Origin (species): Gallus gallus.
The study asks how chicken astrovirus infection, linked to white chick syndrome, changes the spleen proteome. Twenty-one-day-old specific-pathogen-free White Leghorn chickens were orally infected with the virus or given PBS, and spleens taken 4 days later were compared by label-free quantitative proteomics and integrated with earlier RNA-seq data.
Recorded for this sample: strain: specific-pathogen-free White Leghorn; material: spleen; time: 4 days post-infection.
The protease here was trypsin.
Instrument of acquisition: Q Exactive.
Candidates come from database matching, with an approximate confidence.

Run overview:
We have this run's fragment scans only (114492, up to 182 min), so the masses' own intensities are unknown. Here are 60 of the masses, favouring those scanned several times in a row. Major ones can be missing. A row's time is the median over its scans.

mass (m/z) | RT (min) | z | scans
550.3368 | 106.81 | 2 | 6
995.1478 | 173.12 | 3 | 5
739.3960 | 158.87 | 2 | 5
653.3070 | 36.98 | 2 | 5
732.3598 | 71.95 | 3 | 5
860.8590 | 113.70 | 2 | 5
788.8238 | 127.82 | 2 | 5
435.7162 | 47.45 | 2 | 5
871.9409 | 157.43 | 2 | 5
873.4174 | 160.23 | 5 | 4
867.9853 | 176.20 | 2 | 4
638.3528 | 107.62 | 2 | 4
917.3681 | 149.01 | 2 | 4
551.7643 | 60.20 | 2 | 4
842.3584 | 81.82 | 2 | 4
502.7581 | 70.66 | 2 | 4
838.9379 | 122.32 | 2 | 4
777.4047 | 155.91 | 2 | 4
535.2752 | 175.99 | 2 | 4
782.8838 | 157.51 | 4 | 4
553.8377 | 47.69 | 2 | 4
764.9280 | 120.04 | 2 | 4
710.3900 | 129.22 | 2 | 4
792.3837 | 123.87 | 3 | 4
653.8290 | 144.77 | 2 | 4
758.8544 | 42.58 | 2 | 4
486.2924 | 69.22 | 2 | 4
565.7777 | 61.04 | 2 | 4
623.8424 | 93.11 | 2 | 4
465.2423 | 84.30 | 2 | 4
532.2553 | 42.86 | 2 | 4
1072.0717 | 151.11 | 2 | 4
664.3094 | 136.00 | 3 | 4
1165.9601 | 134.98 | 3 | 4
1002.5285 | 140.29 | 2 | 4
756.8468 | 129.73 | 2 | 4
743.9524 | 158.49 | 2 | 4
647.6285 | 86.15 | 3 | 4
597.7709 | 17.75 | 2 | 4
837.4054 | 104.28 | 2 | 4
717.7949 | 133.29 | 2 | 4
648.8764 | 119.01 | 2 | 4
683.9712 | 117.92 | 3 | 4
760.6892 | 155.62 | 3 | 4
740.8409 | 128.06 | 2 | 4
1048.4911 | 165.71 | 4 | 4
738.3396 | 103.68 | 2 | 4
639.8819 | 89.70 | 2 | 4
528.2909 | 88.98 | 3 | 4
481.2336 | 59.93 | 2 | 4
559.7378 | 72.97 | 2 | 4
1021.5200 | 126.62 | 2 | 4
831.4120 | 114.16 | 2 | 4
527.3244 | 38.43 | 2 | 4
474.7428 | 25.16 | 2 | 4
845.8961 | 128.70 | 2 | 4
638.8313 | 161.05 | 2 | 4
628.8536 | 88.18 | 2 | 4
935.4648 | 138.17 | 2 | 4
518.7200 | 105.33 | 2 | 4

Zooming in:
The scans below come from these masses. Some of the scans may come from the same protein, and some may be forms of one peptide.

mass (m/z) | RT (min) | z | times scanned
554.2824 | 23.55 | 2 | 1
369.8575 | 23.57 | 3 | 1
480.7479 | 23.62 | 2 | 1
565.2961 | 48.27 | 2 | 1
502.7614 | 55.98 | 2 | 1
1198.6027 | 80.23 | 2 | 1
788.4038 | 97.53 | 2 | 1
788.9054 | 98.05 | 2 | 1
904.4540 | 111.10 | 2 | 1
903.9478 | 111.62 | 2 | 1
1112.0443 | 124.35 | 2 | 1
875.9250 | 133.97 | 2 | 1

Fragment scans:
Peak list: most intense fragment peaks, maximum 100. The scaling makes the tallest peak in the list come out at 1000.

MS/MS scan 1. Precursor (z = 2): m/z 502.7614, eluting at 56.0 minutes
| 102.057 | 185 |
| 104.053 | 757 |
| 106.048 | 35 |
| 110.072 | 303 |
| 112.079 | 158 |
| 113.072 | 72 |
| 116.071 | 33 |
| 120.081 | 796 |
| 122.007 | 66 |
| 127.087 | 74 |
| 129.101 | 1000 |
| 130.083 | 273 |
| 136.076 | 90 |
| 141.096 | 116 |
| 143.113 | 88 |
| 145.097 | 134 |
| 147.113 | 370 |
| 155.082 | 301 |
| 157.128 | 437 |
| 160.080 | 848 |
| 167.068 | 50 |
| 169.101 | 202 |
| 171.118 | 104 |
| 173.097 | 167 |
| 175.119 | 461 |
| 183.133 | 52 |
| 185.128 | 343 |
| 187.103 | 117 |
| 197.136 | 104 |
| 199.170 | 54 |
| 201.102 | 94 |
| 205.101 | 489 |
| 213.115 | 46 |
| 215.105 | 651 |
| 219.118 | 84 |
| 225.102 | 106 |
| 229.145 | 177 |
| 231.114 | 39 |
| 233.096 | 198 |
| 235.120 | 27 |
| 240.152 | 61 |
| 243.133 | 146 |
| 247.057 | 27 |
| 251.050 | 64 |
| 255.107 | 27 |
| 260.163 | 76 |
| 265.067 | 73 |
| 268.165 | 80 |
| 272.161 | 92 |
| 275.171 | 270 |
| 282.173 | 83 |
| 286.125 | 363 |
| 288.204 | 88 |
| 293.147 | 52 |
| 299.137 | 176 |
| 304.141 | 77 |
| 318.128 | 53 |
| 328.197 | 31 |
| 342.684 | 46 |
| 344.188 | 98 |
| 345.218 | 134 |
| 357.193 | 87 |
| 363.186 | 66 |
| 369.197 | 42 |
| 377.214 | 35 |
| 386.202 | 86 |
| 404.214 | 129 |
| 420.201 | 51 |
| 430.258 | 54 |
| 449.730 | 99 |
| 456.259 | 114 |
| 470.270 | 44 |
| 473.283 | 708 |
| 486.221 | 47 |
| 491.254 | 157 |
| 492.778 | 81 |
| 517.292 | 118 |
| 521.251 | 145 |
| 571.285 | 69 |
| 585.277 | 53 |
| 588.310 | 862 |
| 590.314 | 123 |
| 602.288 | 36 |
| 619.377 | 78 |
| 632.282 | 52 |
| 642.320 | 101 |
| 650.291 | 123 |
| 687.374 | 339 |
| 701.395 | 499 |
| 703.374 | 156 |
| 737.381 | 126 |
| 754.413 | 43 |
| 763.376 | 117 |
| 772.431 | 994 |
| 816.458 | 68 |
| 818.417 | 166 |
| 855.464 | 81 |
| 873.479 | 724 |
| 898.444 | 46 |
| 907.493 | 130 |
Labelled peaks:
- 175.119: y1
- 288.204: y2
- 473.283: y4
- 588.310: y5
- 701.395: y6
- 772.431: y7
- 873.479: y8
- 233.096: b2
- 328.197: y3-NH3
- 456.259: y4-NH3
- 571.285: y5-NH3
- 342.684: y6-NH3^2+
- 855.464: y8-H2O
- 286.125: b3-H2O
- 205.101: a2
- 104.053: imm(M)
Possible identities: {"MTALDQGLR": "99%"}

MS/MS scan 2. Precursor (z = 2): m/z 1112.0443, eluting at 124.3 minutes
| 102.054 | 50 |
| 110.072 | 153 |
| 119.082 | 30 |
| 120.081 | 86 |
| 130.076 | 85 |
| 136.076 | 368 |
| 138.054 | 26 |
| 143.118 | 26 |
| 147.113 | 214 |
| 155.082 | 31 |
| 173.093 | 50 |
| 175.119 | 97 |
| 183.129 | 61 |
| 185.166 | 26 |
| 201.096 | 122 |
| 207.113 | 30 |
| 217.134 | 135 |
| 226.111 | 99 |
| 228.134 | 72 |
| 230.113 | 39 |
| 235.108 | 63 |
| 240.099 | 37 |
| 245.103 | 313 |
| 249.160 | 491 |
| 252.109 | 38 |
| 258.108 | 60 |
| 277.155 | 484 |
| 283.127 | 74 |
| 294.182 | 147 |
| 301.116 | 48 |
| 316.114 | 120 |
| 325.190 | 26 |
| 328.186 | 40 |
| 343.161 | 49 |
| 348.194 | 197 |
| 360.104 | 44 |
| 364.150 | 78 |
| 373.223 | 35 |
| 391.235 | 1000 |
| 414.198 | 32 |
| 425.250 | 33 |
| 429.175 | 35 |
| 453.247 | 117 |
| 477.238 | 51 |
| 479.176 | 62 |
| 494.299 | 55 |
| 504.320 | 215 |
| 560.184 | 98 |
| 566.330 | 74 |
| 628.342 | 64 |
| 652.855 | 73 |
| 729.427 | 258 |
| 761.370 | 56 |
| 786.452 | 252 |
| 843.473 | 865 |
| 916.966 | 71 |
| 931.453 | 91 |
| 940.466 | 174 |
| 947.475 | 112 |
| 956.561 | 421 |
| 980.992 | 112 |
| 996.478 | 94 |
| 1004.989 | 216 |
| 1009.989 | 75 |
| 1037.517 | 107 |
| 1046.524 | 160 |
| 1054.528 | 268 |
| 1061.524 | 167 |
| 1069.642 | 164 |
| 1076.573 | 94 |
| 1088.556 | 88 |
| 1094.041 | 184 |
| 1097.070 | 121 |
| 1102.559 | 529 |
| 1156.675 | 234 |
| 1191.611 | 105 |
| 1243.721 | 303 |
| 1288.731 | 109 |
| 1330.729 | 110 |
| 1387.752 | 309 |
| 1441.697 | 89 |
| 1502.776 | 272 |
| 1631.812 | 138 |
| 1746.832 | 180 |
Labelled peaks:
- 147.113: y1
- 294.182: y2
- 391.235: y3
- 504.320: y4
- 729.427: y6
- 786.452: y7
- 843.473: y8
- 956.561: y9
- 1069.642: y10
- 1156.675: y11
- 1243.721: y12
- 1330.729: y13
- 1387.752: y14
- 1502.776: y15
- 1631.812: y16
- 1746.832: y17
- 277.155: b2
- 348.194: b3
- 477.238: b4
- 373.223: y3-H2O
- 249.160: a2
- 155.082: internal GP
- 207.113: internal YA-CO
- 228.134: internal LGG
- 235.108: internal YA
- 316.114: internal AED
- 325.190: internal LGGP
- 360.104: internal DED
- 364.150: internal YAE
- 479.176: internal YAED
- 102.054: imm(E)
- 120.081: imm(F)
- 136.076: imm(Y)
Possible identities: {"LYAEDEDGSSSLLGGPQLPFK": "99%"}

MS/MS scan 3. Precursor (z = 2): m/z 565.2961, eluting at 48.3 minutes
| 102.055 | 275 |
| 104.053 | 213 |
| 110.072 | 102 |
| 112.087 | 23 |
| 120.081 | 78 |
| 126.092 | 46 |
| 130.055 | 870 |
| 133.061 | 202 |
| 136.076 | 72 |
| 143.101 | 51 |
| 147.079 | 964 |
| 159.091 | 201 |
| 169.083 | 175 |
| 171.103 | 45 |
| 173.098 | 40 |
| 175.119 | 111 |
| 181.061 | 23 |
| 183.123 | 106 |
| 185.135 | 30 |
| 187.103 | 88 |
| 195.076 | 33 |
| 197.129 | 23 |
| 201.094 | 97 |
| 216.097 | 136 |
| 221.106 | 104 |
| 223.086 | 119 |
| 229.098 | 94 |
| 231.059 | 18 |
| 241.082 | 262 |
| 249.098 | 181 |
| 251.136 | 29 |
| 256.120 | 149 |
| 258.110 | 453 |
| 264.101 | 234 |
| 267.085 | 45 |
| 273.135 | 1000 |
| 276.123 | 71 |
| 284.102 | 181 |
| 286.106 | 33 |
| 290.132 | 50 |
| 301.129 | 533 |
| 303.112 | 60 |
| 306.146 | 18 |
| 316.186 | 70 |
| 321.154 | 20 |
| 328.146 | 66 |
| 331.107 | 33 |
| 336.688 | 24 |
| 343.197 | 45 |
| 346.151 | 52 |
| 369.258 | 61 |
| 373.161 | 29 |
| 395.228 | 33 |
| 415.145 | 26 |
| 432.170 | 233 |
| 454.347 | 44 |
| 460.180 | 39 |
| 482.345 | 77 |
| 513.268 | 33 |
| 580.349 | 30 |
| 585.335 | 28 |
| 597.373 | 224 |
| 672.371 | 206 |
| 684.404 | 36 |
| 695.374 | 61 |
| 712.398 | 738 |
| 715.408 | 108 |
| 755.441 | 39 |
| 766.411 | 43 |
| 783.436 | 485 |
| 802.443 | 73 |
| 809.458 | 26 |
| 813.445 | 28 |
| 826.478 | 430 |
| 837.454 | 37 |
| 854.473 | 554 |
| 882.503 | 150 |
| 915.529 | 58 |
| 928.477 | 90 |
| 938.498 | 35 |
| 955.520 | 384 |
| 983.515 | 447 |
Labelled peaks:
- 147.079: y1
- 369.258: b3
- 482.345: b4
- 597.373: b5
- 712.398: b6
- 783.436: b7
- 854.473: b8
- 983.515: b9
- 258.110: y2-H2O
- 580.349: b5-NH3
- 695.374: b6-NH3
- 766.411: b7-NH3
- 837.454: b8-NH3
- 454.347: a4
- 684.404: a6
- 755.441: a7
- 826.478: a8
- 955.520: a9
- 102.055: imm(E)
- 112.087: imm(R-NH3)
Possible identities: {"RVLIDDAAEQ": "99%"}

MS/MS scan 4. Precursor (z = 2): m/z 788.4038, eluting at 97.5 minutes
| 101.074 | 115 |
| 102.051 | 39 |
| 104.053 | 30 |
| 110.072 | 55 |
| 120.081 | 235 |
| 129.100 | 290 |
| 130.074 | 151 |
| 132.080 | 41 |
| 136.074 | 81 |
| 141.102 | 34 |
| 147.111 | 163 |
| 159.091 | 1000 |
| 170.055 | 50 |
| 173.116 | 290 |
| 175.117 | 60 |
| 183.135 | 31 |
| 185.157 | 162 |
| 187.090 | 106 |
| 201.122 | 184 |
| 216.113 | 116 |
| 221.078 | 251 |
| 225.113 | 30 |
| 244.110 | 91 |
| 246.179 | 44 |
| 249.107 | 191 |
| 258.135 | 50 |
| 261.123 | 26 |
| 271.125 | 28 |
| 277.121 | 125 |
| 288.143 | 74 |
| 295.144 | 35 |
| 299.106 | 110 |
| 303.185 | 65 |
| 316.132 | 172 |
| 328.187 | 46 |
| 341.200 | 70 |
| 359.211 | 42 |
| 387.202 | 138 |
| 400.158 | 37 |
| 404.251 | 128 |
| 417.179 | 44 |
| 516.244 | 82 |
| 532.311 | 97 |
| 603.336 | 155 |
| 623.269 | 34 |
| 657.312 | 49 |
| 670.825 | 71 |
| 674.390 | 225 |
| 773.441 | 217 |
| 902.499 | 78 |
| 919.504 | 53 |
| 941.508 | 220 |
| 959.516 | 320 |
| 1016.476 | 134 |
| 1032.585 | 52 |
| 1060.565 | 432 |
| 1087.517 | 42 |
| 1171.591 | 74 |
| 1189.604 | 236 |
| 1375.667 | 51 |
Labelled peaks:
- 147.111: y1
- 246.179: y2
- 404.251: y4
- 532.311: y5
- 603.336: y6
- 674.390: y7
- 773.441: y8
- 902.499: y9
- 959.516: y10
- 1060.565: y11
- 1189.604: y12
- 1375.667: y13
- 201.122: b2
- 387.202: b3
- 516.244: b4
- 941.508: y10-H2O
- 1171.591: y12-H2O
- 359.211: a3
- 417.179: internal WET
- 159.091: imm(W)
Possible identities: {"SLWETGEVAAQSAVK": "99%"}

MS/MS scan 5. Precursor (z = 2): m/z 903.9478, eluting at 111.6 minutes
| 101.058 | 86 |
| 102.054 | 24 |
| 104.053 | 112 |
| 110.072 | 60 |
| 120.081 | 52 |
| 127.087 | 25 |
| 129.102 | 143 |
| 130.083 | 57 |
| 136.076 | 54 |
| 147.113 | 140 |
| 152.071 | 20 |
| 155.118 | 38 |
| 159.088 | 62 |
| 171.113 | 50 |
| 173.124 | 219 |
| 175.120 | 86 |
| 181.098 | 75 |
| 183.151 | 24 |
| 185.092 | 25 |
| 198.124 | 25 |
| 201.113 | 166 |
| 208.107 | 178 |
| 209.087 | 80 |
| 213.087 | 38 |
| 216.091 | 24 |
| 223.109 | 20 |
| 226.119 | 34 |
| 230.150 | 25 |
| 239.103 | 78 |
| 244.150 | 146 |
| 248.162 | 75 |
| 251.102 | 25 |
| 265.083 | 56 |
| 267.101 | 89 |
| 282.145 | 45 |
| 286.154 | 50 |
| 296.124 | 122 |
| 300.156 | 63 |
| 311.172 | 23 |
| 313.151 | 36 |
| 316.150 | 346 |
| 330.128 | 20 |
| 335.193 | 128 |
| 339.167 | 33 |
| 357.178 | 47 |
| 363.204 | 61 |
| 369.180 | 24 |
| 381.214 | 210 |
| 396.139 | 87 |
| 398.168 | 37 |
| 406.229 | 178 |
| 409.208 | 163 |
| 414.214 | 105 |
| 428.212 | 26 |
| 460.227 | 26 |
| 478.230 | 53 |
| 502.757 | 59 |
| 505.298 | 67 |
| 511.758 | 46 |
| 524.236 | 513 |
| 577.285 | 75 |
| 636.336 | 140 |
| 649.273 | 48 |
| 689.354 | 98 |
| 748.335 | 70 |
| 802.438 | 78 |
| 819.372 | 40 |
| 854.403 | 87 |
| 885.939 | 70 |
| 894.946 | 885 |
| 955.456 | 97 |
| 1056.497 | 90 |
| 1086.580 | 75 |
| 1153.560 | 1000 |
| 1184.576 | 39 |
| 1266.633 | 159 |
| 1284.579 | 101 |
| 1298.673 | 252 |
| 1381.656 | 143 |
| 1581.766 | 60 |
Labelled peaks:
- 147.113: y1
- 248.162: y2
- 335.193: y3
- 406.229: y4
- 505.298: y5
- 636.336: y6
- 854.403: y8
- 955.456: y9
- 478.230: y9^2+
- 1056.497: y10
- 1153.560: y11
- 577.285: y11^2+
- 1266.633: y12
- 1381.656: y13
- 1581.766: y15
- 226.119: b2
- 313.151: b3
- 129.102: y1-H2O
- 230.150: y2-H2O
- 208.107: b2-H2O
- 296.124: b3-NH3
- 409.208: b4-NH3
- 524.236: b5-NH3
- 1284.579: b12-H2O
- 198.124: a2
- 894.946: prec-H2O^2+
- 171.113: internal VA
- 185.092: internal PS
- 282.145: internal PTT-H2O
- 300.156: internal PTT
- 316.150: internal SLD
- 649.273: internal PTTSMM
- 104.053: imm(M)
Possible identities: {"QPSLDLPTTSMMVASTK": "90%"}

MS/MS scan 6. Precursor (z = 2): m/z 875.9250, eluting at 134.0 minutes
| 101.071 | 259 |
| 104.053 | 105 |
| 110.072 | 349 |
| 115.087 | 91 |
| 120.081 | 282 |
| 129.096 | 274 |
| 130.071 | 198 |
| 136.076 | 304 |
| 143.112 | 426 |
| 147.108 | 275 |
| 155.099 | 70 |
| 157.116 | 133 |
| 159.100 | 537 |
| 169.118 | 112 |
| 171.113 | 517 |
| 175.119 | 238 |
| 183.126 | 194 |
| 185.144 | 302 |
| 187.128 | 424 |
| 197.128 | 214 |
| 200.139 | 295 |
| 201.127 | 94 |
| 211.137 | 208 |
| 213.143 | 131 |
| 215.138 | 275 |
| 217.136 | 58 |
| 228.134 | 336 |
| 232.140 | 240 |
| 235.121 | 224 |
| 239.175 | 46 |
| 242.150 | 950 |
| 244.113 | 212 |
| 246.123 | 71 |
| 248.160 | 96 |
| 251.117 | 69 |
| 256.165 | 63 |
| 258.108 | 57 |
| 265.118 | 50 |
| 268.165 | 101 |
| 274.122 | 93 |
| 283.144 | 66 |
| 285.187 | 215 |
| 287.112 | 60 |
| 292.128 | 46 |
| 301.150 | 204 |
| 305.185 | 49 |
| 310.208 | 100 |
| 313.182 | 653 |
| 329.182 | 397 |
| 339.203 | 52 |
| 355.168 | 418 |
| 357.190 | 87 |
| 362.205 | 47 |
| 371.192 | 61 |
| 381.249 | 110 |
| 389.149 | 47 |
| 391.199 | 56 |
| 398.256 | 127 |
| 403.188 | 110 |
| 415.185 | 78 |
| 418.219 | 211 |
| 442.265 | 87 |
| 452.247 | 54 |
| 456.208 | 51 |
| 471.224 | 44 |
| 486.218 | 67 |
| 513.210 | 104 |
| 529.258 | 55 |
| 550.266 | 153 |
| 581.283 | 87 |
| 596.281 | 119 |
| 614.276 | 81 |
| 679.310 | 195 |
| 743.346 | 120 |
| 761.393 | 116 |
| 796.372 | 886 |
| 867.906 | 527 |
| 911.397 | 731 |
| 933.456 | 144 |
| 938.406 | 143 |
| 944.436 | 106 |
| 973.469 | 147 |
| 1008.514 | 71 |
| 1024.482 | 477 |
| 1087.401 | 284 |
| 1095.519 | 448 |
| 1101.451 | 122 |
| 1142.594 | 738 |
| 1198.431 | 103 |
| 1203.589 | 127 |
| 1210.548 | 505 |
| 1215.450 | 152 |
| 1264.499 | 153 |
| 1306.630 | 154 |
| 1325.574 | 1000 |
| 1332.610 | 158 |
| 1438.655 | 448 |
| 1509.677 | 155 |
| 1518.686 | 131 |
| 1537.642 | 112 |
Labelled peaks:
- 175.119: y1
- 232.140: y2
- 418.219: y3
- 581.283: y4
- 796.372: y7
- 911.397: y8
- 456.208: y8^2+
- 1024.482: y9
- 1095.519: y10
- 1210.548: y11
- 1325.574: y12
- 1438.655: y13
- 171.113: b2
- 242.150: b3
- 313.182: b4
- 256.165: internal LAA
- 371.192: internal AALD
- 415.185: internal ALDD
- 136.076: imm(Y)
Possible identities: {"GLAALDDALDGGTYWGR": "99%"}

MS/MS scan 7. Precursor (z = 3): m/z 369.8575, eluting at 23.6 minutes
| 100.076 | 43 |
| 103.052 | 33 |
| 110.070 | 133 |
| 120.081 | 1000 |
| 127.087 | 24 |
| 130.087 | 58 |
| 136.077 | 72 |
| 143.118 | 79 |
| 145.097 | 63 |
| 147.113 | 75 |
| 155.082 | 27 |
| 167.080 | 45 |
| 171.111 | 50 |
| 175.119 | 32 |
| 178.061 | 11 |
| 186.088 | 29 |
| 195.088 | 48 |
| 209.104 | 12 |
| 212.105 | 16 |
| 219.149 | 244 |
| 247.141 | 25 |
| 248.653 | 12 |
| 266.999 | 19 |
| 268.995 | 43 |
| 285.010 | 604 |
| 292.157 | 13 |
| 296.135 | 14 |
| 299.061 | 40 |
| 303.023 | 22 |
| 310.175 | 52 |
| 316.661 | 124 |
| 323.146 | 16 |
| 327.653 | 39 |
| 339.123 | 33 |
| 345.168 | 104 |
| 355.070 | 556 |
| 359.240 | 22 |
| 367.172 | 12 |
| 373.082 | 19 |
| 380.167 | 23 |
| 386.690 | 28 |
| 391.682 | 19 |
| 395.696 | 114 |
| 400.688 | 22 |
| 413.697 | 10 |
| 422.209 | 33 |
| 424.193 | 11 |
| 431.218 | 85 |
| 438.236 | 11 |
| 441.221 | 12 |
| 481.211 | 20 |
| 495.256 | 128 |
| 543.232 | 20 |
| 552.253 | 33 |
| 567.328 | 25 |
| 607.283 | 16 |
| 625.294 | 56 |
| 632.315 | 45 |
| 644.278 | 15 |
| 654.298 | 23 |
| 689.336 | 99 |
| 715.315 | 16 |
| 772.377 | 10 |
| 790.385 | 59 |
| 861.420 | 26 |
Labelled peaks:
- 147.113: y1
- 310.175: y2
- 438.236: y3
- 495.256: y4
- 632.315: y5
- 316.661: y5^2+
- 689.336: y6
- 345.168: y6^2+
- 790.385: y7
- 395.696: y7^2+
- 861.420: y8
- 431.218: y8^2+
- 247.141: b2
- 130.087: y1-NH3
- 772.377: y7-H2O
- 386.690: y7-H2O^2+
- 422.209: y8-H2O^2+
- 219.149: a2
- 143.118: internal VA-CO
- 171.111: internal VA
- 186.088: internal GQ
- 195.088: internal GH
- 296.135: internal TGH
- 323.146: internal HGQ
- 367.172: internal ATGH
- 380.167: internal GHGQ
- 110.070: imm(H)
- 120.081: imm(F)
- 136.077: imm(Y)
Possible identities: {"FVATGHGQYK": "99%"}

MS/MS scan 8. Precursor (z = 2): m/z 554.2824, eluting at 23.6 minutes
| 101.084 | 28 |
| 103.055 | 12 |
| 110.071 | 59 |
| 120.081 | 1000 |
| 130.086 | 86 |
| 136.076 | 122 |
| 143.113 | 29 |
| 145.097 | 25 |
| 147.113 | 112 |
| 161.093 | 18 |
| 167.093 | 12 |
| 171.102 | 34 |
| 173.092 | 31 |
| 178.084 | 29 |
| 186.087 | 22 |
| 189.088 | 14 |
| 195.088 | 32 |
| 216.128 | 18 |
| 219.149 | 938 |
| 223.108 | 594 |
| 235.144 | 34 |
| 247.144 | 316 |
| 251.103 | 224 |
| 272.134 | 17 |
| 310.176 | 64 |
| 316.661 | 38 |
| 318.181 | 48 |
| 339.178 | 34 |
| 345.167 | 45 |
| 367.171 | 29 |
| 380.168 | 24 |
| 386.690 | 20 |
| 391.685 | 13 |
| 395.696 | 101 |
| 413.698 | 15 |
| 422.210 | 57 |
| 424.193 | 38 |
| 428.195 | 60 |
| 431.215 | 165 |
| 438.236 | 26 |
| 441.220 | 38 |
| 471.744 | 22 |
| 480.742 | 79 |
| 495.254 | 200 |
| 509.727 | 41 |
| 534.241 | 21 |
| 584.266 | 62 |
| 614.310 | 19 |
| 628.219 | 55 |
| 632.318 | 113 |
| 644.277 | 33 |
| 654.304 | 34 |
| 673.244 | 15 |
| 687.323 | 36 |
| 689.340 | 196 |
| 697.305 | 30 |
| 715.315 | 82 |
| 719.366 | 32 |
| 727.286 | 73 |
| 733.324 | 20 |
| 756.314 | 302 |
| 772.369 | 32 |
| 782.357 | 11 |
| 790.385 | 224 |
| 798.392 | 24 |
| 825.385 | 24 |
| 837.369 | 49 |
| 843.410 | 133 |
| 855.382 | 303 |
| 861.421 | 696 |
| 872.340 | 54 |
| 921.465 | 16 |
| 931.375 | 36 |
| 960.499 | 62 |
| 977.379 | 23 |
The same neutral mass as scan 7, in a different charge state and at about the same time. The peaks in common include scan 7's y4, y5, y5^2+, y6, y7, y7^2+, y8 and y8^2+.
Labelled peaks:
- 147.113: y1
- 310.176: y2
- 438.236: y3
- 495.254: y4
- 632.318: y5
- 316.661: y5^2+
- 689.340: y6
- 790.385: y7
- 395.696: y7^2+
- 861.421: y8
- 431.215: y8^2+
- 960.499: y9
- 247.144: b2
- 318.181: b3
- 798.392: b8
- 130.086: y1-NH3
- 772.369: y7-H2O
- 386.690: y7-H2O^2+
- 843.410: y8-H2O
- 422.210: y8-H2O^2+
- 471.744: y9-H2O^2+
- 219.149: a2
- 145.097: internal AT-CO
- 167.093: internal GH-CO
- 173.092: internal AT
- 186.087: internal GQ
- 195.088: internal GH
- 367.171: internal ATGH
- 380.168: internal GHGQ
- 110.071: imm(H)
- 120.081: imm(F)
- 136.076: imm(Y)
Possible identities: {"FVATGHGQYK": "99%"}

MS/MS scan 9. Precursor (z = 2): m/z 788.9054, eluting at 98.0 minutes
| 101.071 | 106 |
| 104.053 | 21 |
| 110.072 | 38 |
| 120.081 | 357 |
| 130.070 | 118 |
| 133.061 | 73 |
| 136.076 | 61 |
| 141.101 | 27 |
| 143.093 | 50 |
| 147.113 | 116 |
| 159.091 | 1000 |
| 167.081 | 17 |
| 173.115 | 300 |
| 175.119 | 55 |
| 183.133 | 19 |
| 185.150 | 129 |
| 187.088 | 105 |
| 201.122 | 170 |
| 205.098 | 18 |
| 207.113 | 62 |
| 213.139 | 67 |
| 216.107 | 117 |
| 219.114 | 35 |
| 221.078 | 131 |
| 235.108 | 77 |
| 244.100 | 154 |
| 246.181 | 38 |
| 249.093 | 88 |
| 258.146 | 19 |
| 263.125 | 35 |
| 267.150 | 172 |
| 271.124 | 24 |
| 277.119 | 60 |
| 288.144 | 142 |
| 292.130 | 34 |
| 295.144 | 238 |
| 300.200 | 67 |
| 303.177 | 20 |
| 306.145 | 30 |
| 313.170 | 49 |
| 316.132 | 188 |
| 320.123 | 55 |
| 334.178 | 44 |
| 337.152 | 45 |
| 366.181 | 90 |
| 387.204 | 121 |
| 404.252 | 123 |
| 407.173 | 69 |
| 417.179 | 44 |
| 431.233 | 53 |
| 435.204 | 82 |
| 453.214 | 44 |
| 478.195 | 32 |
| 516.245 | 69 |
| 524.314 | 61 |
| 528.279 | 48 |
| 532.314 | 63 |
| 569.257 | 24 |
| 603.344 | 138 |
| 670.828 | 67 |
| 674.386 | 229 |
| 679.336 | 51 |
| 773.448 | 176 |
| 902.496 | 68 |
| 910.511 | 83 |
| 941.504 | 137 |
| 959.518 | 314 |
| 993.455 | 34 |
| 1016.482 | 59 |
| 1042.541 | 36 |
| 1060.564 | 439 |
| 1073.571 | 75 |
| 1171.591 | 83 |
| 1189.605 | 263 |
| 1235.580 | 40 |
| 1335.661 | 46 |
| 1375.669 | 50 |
Labelled peaks:
- 147.113: y1
- 246.181: y2
- 404.252: y4
- 532.314: y5
- 603.344: y6
- 674.386: y7
- 773.448: y8
- 902.496: y9
- 959.518: y10
- 1060.564: y11
- 1189.605: y12
- 1375.669: y13
- 201.122: b2
- 387.204: b3
- 516.245: b4
- 941.504: y10-H2O
- 1042.541: y11-H2O
- 1171.591: y12-H2O
- 679.336: y13-H2O^2+
- 258.146: internal SAV
- 316.132: internal WE
- 417.179: internal WET
- 101.071: imm(Q)
- 159.091: imm(W)
Possible identities: {"SLWETGEVAAQSAVK isolated at M+1": "99%"}

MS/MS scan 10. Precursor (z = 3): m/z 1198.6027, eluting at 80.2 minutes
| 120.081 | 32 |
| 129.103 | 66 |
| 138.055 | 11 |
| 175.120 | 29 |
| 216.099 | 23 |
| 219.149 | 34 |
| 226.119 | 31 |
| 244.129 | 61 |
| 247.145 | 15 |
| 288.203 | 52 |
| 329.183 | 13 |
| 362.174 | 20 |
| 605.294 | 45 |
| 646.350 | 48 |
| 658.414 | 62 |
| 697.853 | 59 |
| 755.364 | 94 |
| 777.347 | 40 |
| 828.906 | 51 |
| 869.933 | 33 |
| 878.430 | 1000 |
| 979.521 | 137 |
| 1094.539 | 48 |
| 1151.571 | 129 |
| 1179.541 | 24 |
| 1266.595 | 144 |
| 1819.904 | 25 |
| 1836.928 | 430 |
Labelled peaks: nothing assigned
Possible identities: no peptide assigned

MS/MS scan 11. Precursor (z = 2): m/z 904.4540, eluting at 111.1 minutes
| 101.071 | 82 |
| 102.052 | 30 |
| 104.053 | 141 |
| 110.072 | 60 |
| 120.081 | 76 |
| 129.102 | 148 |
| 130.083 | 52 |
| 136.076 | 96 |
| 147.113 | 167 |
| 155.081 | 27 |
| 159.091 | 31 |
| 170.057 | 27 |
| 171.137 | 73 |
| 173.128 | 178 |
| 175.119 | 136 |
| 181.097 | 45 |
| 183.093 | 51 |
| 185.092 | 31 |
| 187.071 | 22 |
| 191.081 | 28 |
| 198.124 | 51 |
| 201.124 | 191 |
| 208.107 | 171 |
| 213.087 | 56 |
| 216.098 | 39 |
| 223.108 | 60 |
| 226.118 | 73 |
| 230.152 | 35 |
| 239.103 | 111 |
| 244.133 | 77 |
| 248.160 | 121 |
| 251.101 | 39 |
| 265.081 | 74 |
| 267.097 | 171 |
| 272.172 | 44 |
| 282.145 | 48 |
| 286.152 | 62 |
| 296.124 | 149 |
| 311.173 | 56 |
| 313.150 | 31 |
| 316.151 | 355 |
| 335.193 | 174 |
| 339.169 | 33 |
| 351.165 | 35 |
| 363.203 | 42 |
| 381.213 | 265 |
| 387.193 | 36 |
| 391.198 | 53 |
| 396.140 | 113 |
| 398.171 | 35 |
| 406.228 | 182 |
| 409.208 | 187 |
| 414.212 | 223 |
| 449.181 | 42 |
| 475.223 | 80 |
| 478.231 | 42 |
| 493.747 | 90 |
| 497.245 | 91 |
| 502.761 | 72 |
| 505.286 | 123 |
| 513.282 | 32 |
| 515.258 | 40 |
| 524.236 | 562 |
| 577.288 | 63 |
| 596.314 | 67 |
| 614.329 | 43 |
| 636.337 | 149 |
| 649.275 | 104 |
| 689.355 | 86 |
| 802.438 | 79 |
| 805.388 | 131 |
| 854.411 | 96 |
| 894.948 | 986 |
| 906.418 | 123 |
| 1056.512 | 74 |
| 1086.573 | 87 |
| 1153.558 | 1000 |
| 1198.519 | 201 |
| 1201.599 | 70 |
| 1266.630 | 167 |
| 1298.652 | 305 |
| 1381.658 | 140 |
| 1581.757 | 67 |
Labelled peaks:
- 147.113: y1
- 248.160: y2
- 335.193: y3
- 406.228: y4
- 636.337: y6
- 854.411: y8
- 478.231: y9^2+
- 1056.512: y10
- 1153.558: y11
- 577.288: y11^2+
- 1266.630: y12
- 1381.658: y13
- 226.118: b2
- 313.150: b3
- 129.102: y1-H2O
- 230.152: y2-H2O
- 208.107: b2-H2O
- 296.124: b3-NH3
- 409.208: b4-NH3
- 524.236: b5-NH3
- 101.071: a1
- 198.124: a2
- 894.948: prec-H2O^2+
- 173.128: internal SL-CO
- 185.092: internal PS
- 201.124: internal SL
- 316.151: internal SLD
- 104.053: imm(M)
Possible identities: {"QPSLDLPTTSMMVASTK isolated at M+1": "99%"}

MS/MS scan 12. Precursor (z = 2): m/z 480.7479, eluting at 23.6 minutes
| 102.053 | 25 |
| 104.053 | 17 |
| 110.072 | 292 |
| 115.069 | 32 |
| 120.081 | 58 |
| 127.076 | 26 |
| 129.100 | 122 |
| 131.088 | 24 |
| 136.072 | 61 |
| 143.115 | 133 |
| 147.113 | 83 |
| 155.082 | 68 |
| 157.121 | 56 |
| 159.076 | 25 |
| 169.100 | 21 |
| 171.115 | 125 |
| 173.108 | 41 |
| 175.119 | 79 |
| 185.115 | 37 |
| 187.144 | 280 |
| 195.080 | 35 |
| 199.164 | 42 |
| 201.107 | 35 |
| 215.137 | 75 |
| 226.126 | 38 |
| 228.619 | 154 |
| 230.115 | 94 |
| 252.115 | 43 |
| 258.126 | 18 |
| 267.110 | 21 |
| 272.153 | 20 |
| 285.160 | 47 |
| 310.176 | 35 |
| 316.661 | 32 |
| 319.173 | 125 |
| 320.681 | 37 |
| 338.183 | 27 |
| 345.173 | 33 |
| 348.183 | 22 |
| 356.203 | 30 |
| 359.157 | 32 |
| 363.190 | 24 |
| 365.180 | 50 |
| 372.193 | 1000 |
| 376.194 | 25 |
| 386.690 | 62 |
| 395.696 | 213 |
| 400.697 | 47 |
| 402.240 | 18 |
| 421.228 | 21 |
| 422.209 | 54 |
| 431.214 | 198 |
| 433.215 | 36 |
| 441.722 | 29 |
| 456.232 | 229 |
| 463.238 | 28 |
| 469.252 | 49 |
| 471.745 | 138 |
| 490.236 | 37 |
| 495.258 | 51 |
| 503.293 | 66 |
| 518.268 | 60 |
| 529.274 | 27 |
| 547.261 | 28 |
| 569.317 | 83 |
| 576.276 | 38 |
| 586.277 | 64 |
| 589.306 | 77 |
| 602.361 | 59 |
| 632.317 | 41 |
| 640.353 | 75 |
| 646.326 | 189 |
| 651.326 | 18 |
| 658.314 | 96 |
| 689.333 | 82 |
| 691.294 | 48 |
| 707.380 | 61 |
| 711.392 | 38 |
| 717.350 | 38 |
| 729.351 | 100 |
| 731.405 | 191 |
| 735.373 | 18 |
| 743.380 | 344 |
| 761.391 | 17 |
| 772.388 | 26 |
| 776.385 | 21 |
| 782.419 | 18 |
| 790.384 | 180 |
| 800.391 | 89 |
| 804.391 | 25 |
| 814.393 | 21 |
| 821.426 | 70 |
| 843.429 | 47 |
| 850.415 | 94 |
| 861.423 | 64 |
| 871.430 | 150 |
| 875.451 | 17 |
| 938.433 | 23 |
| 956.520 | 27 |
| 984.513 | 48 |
Compared with scan 8, this peptide measures about 147.07 Da lighter. Recurring here: that scan's y4, y5, y5^2+, y6, y7, y7^2+, y8 and y8^2+. Moved by the same mass: that scan's b3 to 171.115 (b2 here), b8 to 651.326 (b7 here).
Labelled peaks:
- 147.113: y1
- 310.176: y2
- 495.258: y4
- 632.317: y5
- 316.661: y5^2+
- 689.333: y6
- 345.173: y6^2+
- 790.384: y7
- 395.696: y7^2+
- 861.423: y8
- 431.214: y8^2+
- 171.115: b2
- 651.326: b7
- 814.393: b8
- 386.690: y7-H2O^2+
- 422.209: y8-H2O^2+
- 471.745: prec-H2O^2+
- 230.115: internal ATG
- 110.072: imm(H)
Possible identities: {"VATGHGQYK": "99%"}

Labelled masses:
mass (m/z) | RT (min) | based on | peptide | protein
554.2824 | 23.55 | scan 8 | FVATGHGQYK | LSP1P1
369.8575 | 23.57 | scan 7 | FVATGHGQYK | LSP1P1
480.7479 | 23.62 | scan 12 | VATGHGQYK | LSP1P1
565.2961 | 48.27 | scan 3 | RVLIDDAAEQ | LSP1P1
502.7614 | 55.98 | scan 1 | MTALDQGLR | SUN2
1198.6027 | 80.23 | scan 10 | unknown | -
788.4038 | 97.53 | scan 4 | SLWETGEVAAQSAVK | LSP1P1
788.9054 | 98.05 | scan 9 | SLWETGEVAAQSAVK isolated at M+1 | LSP1P1
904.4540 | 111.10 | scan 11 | QPSLDLPTTSMMVASTK isolated at M+1 | LSP1P1
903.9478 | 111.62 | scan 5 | QPSLDLPTTSMMVASTK | LSP1P1
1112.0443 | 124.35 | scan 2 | LYAEDEDGSSSLLGGPQLPFK | SUN2
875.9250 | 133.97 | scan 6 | GLAALDDALDGGTYWGR | SUN2

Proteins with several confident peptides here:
- Scans 1, 2 and 6: 3 peptides of Sad1 and UNC84 domain containing 2 (SUN2, A0A8V0YMK5). These scans cover residues 13-33, 77-93 and 260-268 of its 698 residues.
- Scans 3, 4, 5, 7, 8, 9, 11 and 12: 5 peptides of Lymphocyte-specific protein 1 pseudo 1 (LSP1P1, A0A8V1A0S3). These scans cover residues 355-386 and 428-447 of its 447 residues.